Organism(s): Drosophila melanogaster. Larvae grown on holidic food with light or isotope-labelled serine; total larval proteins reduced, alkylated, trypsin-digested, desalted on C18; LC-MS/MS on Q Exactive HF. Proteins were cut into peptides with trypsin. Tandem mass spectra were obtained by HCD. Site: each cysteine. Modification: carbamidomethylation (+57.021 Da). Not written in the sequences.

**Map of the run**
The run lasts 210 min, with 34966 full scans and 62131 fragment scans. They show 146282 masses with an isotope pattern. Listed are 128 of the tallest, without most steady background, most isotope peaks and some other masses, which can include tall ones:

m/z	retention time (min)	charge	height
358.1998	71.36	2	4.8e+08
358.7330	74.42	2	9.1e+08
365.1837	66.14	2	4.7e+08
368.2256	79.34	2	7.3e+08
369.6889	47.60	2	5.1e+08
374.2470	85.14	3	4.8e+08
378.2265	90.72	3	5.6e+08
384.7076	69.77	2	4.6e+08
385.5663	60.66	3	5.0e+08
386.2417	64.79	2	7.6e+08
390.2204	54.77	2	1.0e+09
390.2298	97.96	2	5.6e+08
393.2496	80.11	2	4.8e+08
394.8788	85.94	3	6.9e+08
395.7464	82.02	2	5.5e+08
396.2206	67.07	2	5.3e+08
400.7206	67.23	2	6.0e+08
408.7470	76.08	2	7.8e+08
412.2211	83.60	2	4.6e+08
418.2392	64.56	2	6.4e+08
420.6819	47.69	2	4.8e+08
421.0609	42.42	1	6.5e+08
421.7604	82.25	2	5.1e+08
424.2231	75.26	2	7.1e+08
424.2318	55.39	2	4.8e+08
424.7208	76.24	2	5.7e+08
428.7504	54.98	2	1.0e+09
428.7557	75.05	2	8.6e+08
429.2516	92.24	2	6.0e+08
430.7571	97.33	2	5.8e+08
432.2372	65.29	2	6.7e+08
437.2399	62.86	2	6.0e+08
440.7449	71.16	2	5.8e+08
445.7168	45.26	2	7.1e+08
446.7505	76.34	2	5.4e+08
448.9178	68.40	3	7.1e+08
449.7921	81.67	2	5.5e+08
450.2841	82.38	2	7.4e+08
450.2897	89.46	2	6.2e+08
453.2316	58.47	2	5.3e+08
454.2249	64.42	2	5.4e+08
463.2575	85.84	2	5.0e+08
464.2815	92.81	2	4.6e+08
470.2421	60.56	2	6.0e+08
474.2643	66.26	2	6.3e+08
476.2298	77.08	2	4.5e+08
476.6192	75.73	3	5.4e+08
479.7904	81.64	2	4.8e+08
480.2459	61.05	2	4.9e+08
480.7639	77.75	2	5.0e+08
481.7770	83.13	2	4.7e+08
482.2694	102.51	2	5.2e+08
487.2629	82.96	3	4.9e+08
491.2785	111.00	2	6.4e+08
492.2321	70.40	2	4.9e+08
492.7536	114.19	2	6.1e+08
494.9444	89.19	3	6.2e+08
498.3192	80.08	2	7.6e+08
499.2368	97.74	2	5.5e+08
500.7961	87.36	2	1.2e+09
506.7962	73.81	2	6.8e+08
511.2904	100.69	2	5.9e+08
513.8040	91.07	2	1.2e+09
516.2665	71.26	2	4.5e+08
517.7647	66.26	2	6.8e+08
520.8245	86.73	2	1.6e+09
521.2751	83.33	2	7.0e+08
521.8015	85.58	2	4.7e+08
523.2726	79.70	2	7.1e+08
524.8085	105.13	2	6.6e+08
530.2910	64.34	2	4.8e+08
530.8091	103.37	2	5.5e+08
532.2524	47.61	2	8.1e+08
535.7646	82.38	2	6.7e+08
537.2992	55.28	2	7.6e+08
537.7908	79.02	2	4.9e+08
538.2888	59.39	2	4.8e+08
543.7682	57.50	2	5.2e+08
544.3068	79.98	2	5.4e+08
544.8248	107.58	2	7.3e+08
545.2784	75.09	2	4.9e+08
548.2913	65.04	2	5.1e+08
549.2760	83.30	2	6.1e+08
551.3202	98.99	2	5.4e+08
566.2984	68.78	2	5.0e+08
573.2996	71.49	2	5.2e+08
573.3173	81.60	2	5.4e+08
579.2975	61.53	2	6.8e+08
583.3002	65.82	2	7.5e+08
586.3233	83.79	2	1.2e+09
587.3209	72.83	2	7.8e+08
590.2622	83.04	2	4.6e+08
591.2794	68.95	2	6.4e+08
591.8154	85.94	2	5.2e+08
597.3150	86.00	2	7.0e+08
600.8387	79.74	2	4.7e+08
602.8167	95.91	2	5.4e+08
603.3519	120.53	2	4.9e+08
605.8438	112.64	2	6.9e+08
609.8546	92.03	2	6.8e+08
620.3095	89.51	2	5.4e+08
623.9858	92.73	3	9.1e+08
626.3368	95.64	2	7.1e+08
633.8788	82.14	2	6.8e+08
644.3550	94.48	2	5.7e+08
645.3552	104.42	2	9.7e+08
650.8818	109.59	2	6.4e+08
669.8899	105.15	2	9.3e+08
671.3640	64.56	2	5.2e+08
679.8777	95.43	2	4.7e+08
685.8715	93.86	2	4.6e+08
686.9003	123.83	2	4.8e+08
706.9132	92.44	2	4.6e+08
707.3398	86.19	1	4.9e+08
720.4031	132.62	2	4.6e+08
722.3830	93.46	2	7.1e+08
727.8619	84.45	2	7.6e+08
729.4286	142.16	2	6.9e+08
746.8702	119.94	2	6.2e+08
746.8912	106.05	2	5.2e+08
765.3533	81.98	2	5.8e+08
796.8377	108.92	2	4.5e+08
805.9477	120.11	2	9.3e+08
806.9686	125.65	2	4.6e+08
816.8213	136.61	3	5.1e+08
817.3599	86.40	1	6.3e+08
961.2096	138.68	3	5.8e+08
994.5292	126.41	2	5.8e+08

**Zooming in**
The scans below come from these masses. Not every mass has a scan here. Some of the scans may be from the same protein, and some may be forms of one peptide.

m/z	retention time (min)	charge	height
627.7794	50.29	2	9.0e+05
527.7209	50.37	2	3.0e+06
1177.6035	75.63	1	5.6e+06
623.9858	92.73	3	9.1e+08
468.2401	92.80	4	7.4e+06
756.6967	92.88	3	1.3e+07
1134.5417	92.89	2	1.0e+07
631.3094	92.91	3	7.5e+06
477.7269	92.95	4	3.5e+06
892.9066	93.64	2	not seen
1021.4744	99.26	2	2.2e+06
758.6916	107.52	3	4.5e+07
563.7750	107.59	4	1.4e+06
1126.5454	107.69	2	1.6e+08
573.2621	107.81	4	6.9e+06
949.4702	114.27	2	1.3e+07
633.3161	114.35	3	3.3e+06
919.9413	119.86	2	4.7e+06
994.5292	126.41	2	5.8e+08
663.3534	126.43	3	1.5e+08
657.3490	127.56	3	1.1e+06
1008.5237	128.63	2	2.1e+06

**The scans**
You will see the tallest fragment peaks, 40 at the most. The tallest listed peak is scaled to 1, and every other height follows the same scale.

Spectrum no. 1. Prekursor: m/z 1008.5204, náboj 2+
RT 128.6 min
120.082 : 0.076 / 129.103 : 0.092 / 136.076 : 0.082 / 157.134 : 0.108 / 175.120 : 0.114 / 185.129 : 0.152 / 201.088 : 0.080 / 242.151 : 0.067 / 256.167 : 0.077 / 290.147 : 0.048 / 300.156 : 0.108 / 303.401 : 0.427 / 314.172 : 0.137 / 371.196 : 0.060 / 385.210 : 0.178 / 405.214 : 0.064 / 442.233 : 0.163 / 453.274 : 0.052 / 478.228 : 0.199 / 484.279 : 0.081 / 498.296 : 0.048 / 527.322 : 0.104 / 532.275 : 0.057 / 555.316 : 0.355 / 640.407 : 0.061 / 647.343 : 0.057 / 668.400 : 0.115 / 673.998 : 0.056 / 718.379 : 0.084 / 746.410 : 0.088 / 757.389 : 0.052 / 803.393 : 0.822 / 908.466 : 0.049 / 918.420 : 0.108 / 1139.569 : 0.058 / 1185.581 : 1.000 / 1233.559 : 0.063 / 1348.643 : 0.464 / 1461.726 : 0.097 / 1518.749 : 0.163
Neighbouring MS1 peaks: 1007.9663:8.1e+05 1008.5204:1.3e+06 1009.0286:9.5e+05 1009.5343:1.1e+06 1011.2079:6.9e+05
Peak assignments: y1 +R (175.120); y2 +S(fo) (290.147); y4 +ST (478.228); y7 +PLD (803.393); y8 +D (918.420); y11 +PAV (1185.581); y12 +Y (1348.643); y13 +I (1461.726); y14 +G (1518.749); b2 +AI (185.129); b3 +A (256.167); b4 +E (385.210); b5 +L (498.296); b6 +G (555.316); b7 +I (668.400); a2 (157.134); a6 (527.322); a7 (640.407); internal AE (201.088); internal ELG (300.156); internal IAE (314.172); internal AELG (371.196); imm(Y) (136.076)
Peptide: AIAELGIYPAVDPLDSTS(fo)R
Reliability: medium, 80%
Not ruled out: AIAELGIYPAVDPLDS(fo)TSR (very low, 10%); something unlisted (very low, 10%)
The fragments leave the site open.

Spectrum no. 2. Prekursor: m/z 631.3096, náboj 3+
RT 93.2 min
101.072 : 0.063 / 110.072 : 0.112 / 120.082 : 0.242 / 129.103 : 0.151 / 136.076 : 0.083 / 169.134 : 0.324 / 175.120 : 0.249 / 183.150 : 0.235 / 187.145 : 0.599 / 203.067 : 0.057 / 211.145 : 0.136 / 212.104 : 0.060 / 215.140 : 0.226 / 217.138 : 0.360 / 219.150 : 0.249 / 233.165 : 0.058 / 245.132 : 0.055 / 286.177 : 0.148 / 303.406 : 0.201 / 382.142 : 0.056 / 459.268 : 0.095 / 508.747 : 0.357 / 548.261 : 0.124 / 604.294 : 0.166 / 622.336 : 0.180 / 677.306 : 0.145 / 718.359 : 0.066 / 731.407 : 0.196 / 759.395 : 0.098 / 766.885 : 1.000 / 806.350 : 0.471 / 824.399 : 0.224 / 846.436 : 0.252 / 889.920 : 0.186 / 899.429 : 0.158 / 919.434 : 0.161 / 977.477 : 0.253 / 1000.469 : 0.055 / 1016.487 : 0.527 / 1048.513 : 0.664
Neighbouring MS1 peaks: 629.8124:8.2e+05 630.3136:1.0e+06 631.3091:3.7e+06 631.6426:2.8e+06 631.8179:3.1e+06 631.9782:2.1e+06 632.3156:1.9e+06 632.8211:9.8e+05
Peak assignments: no assignments
Peptide: no confident match

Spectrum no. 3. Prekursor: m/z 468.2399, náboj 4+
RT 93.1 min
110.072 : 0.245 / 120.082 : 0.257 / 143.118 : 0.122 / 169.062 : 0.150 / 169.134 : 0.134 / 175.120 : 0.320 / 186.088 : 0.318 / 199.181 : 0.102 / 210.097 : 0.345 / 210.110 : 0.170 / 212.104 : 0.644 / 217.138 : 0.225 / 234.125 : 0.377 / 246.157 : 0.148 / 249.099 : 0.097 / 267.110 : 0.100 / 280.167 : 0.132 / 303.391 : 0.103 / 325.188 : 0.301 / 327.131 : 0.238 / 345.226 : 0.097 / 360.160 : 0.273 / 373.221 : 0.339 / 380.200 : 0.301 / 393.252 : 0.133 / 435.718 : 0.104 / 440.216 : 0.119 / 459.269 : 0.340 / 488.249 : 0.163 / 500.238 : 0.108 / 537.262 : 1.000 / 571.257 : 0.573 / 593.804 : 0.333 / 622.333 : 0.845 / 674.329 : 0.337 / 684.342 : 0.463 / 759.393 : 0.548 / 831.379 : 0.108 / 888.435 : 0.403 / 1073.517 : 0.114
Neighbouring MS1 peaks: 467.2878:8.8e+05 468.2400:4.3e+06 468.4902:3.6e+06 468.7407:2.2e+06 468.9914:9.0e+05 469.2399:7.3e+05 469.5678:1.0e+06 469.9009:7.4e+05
Peak assignments: y1 +R (175.120); y2 +A (246.157); y3 +V (345.226); y4 +N (459.269); y5 +Y (622.333); y6 +H (759.393); y6 2+ (380.200); y7 +E (888.435); y9 +GQ (1073.517); y9 2+ (537.262); y10 2+ +I (593.804); b3 +IMD (360.160); b5 +PN (571.257); b6 +I (684.342); y7-H2O 2+ (435.718); y8-NH3 2+ (500.238); a2 (217.138); internal GQ (186.088); internal PN (212.104); internal EH-H2O (249.099); internal EH (267.110); internal PNI (325.188); internal DPN (327.131); internal DPNI (440.216); imm(H) (110.072)
Peptide: IMDPNIIGQEHYNVAR
Reliability: high, 99%

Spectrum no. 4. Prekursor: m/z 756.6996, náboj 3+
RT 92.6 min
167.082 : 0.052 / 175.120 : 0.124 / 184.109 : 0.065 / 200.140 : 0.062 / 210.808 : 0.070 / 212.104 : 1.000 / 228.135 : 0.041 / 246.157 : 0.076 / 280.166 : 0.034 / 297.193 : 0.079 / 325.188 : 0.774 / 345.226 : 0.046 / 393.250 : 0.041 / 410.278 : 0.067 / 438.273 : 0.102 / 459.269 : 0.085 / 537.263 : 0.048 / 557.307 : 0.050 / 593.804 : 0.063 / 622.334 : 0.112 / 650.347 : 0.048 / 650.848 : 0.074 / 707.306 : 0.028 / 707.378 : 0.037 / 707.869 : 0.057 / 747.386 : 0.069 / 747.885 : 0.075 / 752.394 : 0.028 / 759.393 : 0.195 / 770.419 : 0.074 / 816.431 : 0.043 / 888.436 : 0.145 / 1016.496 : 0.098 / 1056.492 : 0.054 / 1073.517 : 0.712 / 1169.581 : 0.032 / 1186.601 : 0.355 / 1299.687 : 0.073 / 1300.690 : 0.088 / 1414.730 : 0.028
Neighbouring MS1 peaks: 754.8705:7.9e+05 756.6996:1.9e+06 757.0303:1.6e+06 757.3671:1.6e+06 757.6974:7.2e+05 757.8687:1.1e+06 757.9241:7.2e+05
Peak assignments: y1 +R (175.120); y6 (707.306); b8 (816.431); b13 (1299.687); b14 +D (1414.730); b3-H2O (280.166); b13 isotope (1300.690)
Peptide: IPSAVGYQPTLATDM(ox)GSMQER
Reliability: fairly high, 85%
Not ruled out: something unlisted (very low, 15%)

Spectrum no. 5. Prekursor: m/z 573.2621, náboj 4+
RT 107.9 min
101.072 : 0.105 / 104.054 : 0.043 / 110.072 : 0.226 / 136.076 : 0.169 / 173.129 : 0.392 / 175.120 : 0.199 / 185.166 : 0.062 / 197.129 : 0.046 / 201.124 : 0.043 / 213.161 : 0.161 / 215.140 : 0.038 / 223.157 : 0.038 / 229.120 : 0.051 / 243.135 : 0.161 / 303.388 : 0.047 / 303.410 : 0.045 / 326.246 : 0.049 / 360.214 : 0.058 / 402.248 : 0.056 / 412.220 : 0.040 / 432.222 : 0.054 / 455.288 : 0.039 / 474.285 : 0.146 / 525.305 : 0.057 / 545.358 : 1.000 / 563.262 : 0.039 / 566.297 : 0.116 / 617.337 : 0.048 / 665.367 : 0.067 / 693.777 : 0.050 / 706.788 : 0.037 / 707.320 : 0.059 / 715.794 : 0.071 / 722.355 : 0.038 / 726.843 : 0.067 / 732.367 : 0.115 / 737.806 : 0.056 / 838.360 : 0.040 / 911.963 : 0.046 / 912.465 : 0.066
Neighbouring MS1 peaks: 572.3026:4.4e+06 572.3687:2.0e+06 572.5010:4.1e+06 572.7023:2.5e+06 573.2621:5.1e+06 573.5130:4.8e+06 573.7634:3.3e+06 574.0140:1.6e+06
Peak assignments: y1 +R (175.120); y3 +QE (432.222); y4 +M (563.262); y6 +GS (707.320); y7 +M (838.360); y13 2+ (737.806); b6 (525.305); imm(Q) (101.072); imm(M) (104.054); imm(Y) (136.076)
Peptide: IPSAVGYQPTLATDMGSMQER and a calcium ion in place of two protons (+37.947 Da), position not fixed by the fragments
Reliability: low, 40%
Not ruled out: something unlisted (low, 60%)

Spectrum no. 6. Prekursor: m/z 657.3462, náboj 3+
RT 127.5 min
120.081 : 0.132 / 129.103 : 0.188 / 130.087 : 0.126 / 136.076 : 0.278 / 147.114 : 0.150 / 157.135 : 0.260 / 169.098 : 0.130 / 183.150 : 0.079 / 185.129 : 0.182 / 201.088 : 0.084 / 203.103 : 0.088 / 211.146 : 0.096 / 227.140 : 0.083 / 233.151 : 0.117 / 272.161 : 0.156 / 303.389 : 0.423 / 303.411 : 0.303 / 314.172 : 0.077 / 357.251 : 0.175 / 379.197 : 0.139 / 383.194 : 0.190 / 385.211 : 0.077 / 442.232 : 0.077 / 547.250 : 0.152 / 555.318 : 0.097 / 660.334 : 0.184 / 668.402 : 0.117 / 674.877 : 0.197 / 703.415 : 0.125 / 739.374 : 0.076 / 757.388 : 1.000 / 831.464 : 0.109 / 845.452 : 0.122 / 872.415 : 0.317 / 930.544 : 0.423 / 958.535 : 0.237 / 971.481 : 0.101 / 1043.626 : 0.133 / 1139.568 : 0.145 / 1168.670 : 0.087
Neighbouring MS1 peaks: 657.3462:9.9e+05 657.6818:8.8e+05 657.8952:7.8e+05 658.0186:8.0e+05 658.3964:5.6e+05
Peak assignments: y5 (547.250); y6 +L (660.334); y7 +P (757.388); y7 2+ (379.197); y8 +D (872.415); y9 +V (971.481); y11 +PA (1139.568); b2 +AI (185.129); b4 +AE (385.211); b6 +LG (555.318); b7 +I (668.402); b8 +Y (831.464); y7-H2O (739.374); a2 (157.135); internal PA (169.098); internal PL-CO (183.150); internal AE (201.088); internal PL (211.146); internal IAE (314.172); internal PAVD (383.194); imm(Y) (136.076)
Peptide: AIAELGIYPAVDPLD(-h2o)STSR
Reliability: low, 45%
Not ruled out: AIAELGIYPAVDPLDST(-h2o)SR (very low, 20%); AIAELGIYPAVDPLDS(-h2o)TSR (very low, 10%); AIAELGIYPAVDPLDSTS(-h2o)R (very low, 10%)
The fragments leave the site open.

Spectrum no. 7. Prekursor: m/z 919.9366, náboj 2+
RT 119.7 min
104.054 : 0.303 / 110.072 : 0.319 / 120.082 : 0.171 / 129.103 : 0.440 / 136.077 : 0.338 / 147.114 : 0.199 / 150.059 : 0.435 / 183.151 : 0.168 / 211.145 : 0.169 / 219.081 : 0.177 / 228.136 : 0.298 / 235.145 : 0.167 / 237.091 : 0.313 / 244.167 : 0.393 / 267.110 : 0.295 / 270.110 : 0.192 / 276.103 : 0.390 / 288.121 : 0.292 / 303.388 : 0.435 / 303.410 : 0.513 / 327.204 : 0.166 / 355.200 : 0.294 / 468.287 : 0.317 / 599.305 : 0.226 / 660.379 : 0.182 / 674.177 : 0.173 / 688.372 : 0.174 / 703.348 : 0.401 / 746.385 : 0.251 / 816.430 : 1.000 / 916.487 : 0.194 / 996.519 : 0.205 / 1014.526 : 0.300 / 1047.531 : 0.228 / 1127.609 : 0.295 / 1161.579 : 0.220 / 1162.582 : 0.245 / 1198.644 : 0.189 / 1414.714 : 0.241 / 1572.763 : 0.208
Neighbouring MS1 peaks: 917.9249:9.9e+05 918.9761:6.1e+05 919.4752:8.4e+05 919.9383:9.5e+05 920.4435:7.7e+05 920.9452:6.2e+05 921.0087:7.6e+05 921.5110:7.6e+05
Peak assignments: y1 +M (150.059); y2 +S (237.091); b2 +IP (211.145); b5 +SAV (468.287); b7 +GY (688.372); b8 +Q (816.430); b10 +PT (1014.526); b11 +L (1127.609); b12 +A (1198.644); b14 +TD (1414.714); y2-H2O (219.081); y3-H2O (276.103); b10-H2O (996.519); a2 (183.151); a7 (660.379); internal AVG (228.136); internal ATD-H2O (270.110); internal ATD (288.121); internal PSAV (355.200); internal PTLATD (599.305); imm(M) (104.054); imm(Y) (136.077)
Peptide: IPSAVGYQPTLATDMGSM
Reliability: high, 99%

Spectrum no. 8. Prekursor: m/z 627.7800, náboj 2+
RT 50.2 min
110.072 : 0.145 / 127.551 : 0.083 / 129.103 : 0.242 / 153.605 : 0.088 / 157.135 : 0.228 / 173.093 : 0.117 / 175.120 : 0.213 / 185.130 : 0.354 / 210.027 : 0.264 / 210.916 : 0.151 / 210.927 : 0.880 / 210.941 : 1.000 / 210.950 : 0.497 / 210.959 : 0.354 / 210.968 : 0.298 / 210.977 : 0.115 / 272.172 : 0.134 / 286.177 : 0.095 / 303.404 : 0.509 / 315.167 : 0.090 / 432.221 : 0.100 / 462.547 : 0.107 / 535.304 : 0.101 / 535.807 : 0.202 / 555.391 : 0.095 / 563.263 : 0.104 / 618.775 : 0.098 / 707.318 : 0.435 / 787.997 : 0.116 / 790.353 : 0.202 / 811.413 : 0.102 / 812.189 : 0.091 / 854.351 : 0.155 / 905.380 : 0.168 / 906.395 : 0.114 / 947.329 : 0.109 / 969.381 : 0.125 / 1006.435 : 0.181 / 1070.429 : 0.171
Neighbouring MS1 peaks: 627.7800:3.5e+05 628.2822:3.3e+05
Peak assignments: y1 +R (175.120); y3 +QE (432.221); y4 +M (563.263); y6 +GS (707.318); y7 +M(ox) (854.351); y8 +D (969.381); y9 +T (1070.429); b2 +LA (185.130); b3 +T (286.177); y7-CH4SO (790.353); y8-CH4SO (905.380); y9-CH4SO (1006.435); a2 (157.135); precursor-H2O 2+ (618.775)
Peptide: LATDM(ox)GSMQER
Reliability: high, 99%

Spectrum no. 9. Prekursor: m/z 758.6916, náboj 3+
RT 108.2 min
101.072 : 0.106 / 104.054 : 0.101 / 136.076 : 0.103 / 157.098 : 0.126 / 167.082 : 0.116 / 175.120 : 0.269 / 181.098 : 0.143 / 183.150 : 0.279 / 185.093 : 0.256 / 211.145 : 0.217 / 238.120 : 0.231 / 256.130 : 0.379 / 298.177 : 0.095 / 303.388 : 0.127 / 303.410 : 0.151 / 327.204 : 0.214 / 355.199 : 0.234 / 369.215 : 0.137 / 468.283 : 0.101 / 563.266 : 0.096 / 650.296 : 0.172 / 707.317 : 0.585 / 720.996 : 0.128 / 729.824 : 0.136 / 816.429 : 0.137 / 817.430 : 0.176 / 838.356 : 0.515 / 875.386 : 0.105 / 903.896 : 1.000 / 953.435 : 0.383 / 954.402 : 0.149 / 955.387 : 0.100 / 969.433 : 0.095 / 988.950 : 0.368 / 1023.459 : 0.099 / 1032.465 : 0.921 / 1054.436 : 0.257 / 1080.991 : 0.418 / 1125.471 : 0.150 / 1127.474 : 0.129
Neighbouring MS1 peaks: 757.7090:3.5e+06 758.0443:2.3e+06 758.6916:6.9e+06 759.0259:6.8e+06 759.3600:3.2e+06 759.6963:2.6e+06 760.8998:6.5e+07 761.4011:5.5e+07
Peak assignments: no assignments
Peptide: unassigned

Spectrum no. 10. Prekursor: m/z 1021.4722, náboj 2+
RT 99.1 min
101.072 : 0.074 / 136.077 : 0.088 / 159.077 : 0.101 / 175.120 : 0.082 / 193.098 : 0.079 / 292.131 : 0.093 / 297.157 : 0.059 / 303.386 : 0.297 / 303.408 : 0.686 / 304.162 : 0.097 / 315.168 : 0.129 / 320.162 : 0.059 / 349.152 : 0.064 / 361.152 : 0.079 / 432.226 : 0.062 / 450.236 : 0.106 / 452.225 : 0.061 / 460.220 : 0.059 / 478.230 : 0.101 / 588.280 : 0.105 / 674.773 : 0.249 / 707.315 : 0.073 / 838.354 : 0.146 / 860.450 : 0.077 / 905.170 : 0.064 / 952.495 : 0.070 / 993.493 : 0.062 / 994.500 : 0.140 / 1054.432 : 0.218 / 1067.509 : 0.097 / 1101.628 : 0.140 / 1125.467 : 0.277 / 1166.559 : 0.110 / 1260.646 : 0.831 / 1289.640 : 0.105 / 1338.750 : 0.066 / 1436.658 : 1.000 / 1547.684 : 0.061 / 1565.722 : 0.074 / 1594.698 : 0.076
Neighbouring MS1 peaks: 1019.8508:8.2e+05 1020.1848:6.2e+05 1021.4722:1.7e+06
Against scan 8, the neutral mass is about 787.38 Da heavier. Shared peaks include scan 8's y1, y3 and y6.
Peak assignments: y1 +R (175.120); y2 +E (304.162); y3 +Q (432.226); y6 +GSM (707.315); y7 +M (838.354); y9 +TD (1054.432); y10 +A (1125.467); y13 +PTL (1436.658); b2 +SA (159.077); b4 +VG (315.168); b5 +Y (478.230); y14-NH3 (1547.684); b4-H2O (297.157); b5-H2O (460.220); b6-H2O (588.280); a5 (450.236); internal YQ (292.131); internal VGY (320.162); internal GYQ (349.152); imm(Q) (101.072); imm(Y) (136.077)
Peptide: SAVGYQPTLATDMGSMQER
Reliability: high, 99%

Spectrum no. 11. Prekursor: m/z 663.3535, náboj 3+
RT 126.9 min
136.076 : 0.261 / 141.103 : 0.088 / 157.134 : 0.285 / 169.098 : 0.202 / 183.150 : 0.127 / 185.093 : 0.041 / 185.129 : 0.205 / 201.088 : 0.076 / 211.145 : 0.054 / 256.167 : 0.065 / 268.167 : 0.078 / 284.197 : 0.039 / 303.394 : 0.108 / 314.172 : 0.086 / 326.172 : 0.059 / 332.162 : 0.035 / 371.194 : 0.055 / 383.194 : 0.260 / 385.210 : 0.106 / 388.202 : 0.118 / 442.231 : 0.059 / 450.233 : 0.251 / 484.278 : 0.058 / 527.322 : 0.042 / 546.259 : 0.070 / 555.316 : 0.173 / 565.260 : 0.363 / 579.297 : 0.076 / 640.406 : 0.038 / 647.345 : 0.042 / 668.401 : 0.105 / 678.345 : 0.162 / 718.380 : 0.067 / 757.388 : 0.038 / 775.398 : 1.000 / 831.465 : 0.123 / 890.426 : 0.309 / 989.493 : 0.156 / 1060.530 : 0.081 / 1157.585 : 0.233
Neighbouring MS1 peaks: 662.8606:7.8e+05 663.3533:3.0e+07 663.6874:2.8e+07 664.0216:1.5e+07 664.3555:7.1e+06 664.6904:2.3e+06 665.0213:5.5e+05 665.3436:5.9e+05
Peak assignments: y4 (450.233); y5 +D (565.260); y6 +L (678.345); y7 +P (775.398); y7 2+ (388.202); y8 +D (890.426); y9 +V (989.493); y10 +A (1060.530); y11 +P (1157.585); y11 2+ (579.297); b2 +AI (185.129); b3 +A (256.167); b4 +E (385.210); b6 +LG (555.316); b7 +I (668.401); b8 +Y (831.465); y7-H2O (757.388); a2 (157.134); a6 (527.322); a7 (640.406); internal PA-CO (141.103); internal PA (169.098); internal PL-CO (183.150); internal AE (201.088); internal PL (211.145); internal PAV (268.167); internal LGI (284.197); internal IAE (314.172); internal DPL (326.172); internal YPA (332.162); internal AELG (371.194); internal PAVD (383.194); imm(Y) (136.076)
Peptide: AIAELGIYPAVDPLDSTSR
Reliability: high, 99%

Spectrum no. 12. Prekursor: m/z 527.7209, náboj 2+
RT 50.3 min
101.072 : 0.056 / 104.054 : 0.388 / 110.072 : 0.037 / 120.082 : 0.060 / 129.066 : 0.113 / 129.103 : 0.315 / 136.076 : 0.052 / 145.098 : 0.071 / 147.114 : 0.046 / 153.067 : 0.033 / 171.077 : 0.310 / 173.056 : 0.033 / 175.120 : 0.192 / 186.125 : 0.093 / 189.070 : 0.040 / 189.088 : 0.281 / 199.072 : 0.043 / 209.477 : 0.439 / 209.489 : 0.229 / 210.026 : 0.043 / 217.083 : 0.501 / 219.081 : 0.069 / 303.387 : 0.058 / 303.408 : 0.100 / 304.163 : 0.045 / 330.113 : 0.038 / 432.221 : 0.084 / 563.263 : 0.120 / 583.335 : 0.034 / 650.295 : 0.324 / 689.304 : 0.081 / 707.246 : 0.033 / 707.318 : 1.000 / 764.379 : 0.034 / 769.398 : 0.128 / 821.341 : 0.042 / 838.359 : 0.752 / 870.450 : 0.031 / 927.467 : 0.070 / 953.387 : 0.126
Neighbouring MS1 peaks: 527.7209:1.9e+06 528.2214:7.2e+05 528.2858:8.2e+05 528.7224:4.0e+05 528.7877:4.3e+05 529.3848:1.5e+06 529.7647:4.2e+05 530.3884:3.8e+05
Against scan 10, the neutral mass is about 987.50 Da lighter. The peaks in common include that scan's y1, y2, y3, y6 and y7.
Peak assignments: y1 +R (175.120); y2 +E (304.163); y3 +Q (432.221); y4 +M (563.263); y5 +S (650.295); y6 +G (707.318); y7 +M (838.359); y8 +D (953.387); b2 +TD (217.083); y6-H2O (689.304); b2-H2O (199.072); b3-H2O (330.113); a2 (189.088); internal MG (189.070); internal SM (219.081); imm(Q) (101.072); imm(M) (104.054)
Peptide: TDMGSMQER
Reliability: high, 99%

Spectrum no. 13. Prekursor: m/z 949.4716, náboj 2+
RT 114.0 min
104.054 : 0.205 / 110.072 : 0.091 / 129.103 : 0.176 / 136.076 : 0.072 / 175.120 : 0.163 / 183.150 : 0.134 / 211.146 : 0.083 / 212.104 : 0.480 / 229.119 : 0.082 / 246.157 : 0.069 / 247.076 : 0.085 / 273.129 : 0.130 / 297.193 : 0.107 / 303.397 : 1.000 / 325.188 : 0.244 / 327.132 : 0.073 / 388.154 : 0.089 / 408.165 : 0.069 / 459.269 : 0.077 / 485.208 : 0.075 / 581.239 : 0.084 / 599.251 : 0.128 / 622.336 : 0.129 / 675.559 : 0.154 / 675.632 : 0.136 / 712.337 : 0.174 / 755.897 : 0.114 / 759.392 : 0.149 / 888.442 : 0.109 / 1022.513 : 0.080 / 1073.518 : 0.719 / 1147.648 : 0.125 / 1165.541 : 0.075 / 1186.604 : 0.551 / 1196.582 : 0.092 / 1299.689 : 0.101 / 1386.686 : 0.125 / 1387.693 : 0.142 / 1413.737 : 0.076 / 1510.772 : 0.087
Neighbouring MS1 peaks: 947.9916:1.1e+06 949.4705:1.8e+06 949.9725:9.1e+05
Compared with scan 3, the neutral mass is about 28.00 Da heavier. The peaks in common include scan 3's y1, y2, y4, y5, y6, y7 and y9. Moved by the same mass: that scan's b3 to 388.154, b5 to 599.251, b6 to 712.337.
Peak assignments: y1 +R (175.120); y2 +A (246.157); y4 +NV (459.269); y5 +Y (622.336); y6 +H (759.392); y7 +E (888.442); y9 +GQ (1073.518); y10 +I (1186.604); y11 +I (1299.689); y12 +N (1413.737); y13 +P (1510.772); y13 2+ (755.897); b2 +(fo)-IM (273.129); b3 +D (388.154); b4 +P (485.208); b5 +N (599.251); b6 +I (712.337); b5-H2O (581.239); internal PN (212.104); internal MD (247.076); internal PNI (325.188); internal DPN (327.132); imm(M) (104.054); imm(H) (110.072); imm(Y) (136.076)
Peptide: (fo)-IMDPNIIGQEHYNVAR
Reliability: fairly high, 85%
Not ruled out: something unlisted (very low, 15%)

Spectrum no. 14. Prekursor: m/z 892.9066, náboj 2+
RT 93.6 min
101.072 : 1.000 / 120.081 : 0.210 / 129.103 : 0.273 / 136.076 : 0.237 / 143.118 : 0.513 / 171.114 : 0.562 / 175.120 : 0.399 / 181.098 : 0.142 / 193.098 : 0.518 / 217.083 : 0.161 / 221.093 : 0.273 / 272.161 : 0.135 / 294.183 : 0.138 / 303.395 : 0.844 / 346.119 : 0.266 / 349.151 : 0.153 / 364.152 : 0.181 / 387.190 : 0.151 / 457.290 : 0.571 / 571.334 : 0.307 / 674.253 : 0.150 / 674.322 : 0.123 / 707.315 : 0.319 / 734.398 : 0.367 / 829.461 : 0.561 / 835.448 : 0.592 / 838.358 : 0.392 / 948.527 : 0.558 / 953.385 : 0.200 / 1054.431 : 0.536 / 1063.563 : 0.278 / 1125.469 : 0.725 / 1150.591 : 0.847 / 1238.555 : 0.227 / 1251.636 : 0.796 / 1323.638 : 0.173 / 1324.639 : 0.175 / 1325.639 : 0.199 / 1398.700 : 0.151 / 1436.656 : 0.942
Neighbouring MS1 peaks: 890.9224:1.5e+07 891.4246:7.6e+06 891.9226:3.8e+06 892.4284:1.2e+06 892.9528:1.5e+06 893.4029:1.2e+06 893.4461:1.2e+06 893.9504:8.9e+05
Relative to scan 10, the neutral mass is about 257.13 Da lighter. Recurring here: that scan's y1, y6, y7, y9, y10 and y13. Shifted by that mass: that scan's b5 to 221.093 (b2 here).
Peak assignments: y1 +R (175.120); y6 (707.315); y7 +M (838.358); y8 +D (953.385); y9 +T (1054.431); y10 +A (1125.469); y11 +L (1238.555); y13 +PT (1436.656); b2 +GY (221.093); b3 +Q (349.151); a2 (193.098); imm(Q) (101.072); imm(Y) (136.076)
Peptide: GYQPTLATDMGSMQER
Reliability: high, 99%

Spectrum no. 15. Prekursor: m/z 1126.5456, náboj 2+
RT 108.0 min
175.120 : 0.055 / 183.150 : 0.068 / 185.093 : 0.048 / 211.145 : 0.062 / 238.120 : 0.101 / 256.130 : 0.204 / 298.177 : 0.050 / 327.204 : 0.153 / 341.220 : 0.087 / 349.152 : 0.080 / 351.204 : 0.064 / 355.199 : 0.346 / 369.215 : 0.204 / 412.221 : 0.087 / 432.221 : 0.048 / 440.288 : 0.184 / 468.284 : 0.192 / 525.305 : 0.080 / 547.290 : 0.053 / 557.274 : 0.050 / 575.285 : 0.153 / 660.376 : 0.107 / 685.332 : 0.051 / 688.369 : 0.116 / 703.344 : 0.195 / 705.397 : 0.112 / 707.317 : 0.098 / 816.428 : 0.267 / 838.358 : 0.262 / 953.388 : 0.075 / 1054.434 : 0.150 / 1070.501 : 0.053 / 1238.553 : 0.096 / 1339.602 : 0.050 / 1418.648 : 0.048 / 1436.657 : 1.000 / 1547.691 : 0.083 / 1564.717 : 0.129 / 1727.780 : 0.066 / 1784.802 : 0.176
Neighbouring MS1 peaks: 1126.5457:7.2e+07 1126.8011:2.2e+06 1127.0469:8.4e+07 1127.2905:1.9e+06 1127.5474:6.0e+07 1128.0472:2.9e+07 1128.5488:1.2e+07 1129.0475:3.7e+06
Compared with scan 4, this peptide measures about 16.00 Da lighter. Shared peaks include that scan's b8, y1 and y6.
Peak assignments: y1 +R (175.120); y3 +QE (432.221); y6 +GSM (707.317); y7 +M (838.358); y8 +D (953.388); y9 +T (1054.434); y11 +LA (1238.553); y12 +T (1339.602); y13 +P (1436.657); y14 +Q (1564.717); y15 +Y (1727.780); y16 +G (1784.802); b2 +IP (211.145); b3 +S (298.177); b4 +A (369.215); b5 +V (468.284); b6 +G (525.305); b7 +Y (688.369); b8 +Q (816.428); y13-H2O (1418.648); y14-NH3 (1547.691); b4-H2O (351.204); a2 (183.150); a4 (341.220); a5 (440.288); a7 (660.376); internal PS (185.093); internal PSA-H2O (238.120); internal PSA (256.130); internal GYQ (349.152); internal PSAV (355.199); internal PSAVG (412.221); internal PSAVGY (575.285)
Peptide: IPSAVGYQPTLATDMGSMQER
Reliability: high, 99%

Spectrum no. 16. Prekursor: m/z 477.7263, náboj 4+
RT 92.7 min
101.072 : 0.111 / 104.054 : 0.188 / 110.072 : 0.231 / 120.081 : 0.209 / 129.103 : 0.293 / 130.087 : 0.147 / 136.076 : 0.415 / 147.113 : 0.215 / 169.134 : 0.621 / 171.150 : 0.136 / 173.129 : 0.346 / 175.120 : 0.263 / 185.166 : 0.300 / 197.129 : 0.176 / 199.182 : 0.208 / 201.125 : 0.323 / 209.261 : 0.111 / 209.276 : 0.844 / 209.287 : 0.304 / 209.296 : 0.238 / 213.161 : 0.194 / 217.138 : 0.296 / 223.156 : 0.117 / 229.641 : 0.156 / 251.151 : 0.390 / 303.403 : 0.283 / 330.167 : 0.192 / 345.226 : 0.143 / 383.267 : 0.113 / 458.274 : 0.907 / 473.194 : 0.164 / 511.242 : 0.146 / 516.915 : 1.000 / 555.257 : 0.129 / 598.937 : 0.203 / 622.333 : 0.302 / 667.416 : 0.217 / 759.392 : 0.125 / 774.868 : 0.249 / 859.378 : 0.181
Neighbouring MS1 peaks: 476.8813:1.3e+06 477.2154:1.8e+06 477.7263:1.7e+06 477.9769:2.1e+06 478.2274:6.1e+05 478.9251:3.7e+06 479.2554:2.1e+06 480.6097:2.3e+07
Peak assignments: y1 +R (175.120); y3 +VA (345.226); y5 +YN (622.333); y6 +H (759.392); y13 2+ (774.868); y13 3+ (516.915); y14 3+ +D (555.257); y15 3+ +M (598.937); a2 (217.138); imm(Q) (101.072); imm(M) (104.054); imm(H) (110.072); imm(Y) (136.076)
Peptide: IMDPNIIGQEHYNVAR with a calcium ion in place of two protons (+37.947 Da) (unlocalised)
Reliability: low, 40%
Not ruled out: something unlisted (low, 60%)

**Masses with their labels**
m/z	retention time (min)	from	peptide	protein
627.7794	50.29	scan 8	LATDM(ox)GSMQER	ATPsynbeta
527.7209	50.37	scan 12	TDMGSMQER	ATPsynbeta
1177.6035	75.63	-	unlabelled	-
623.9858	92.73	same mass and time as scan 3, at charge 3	IMDPNIIGQEHYNVAR	ATPsynbeta
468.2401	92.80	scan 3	IMDPNIIGQEHYNVAR	ATPsynbeta
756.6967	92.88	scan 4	IPSAVGYQPTLATDM(ox)GSMQER	ATPsynbeta
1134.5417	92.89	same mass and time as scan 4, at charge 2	IPSAVGYQPTLATDM(ox)GSMQER	ATPsynbeta
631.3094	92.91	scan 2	unlabelled	-
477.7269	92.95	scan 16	IMDPNIIGQEHYNVAR, carrying a calcium ion in place of two protons (+37.947 Da) at an undetermined site (only a guess)	ATPsynbeta, if the peptide is right
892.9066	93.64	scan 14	GYQPTLATDMGSMQER	ATPsynbeta
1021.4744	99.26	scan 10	SAVGYQPTLATDMGSMQER	ATPsynbeta
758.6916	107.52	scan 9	unlabelled	-
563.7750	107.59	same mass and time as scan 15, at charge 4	IPSAVGYQPTLATDMGSMQER	ATPsynbeta
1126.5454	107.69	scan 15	IPSAVGYQPTLATDMGSMQER	ATPsynbeta
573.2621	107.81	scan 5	IPSAVGYQPTLATDMGSMQER with a calcium ion in place of two protons (+37.947 Da) (unlocalised) (only a guess)	ATPsynbeta, if the peptide is right
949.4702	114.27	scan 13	(fo)-IMDPNIIGQEHYNVAR	ATPsynbeta
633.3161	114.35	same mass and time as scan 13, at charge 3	(fo)-IMDPNIIGQEHYNVAR	ATPsynbeta
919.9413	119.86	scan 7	IPSAVGYQPTLATDMGSM	ATPsynbeta
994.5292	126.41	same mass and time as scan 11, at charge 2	AIAELGIYPAVDPLDSTSR	ATPsynbeta
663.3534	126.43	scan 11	AIAELGIYPAVDPLDSTSR	ATPsynbeta
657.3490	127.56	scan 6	AIAELGIYPAVDPLD(-h2o)STSR (site uncertain)	ATPsynbeta
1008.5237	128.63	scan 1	AIAELGIYPAVDPLDSTS(fo)R (site uncertain)	ATPsynbeta

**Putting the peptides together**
- Scans 1, 3, 4, 6, 7, 8, 10, 11, 12, 13, 14 and 15: 8 peptides of ATP synthase subunit beta, mitochondrial (ATPsynbeta, Q05825). These scans cover residues 302-322 and 365-399 of its 505 residues. Scans 5 and 16 may belong here too.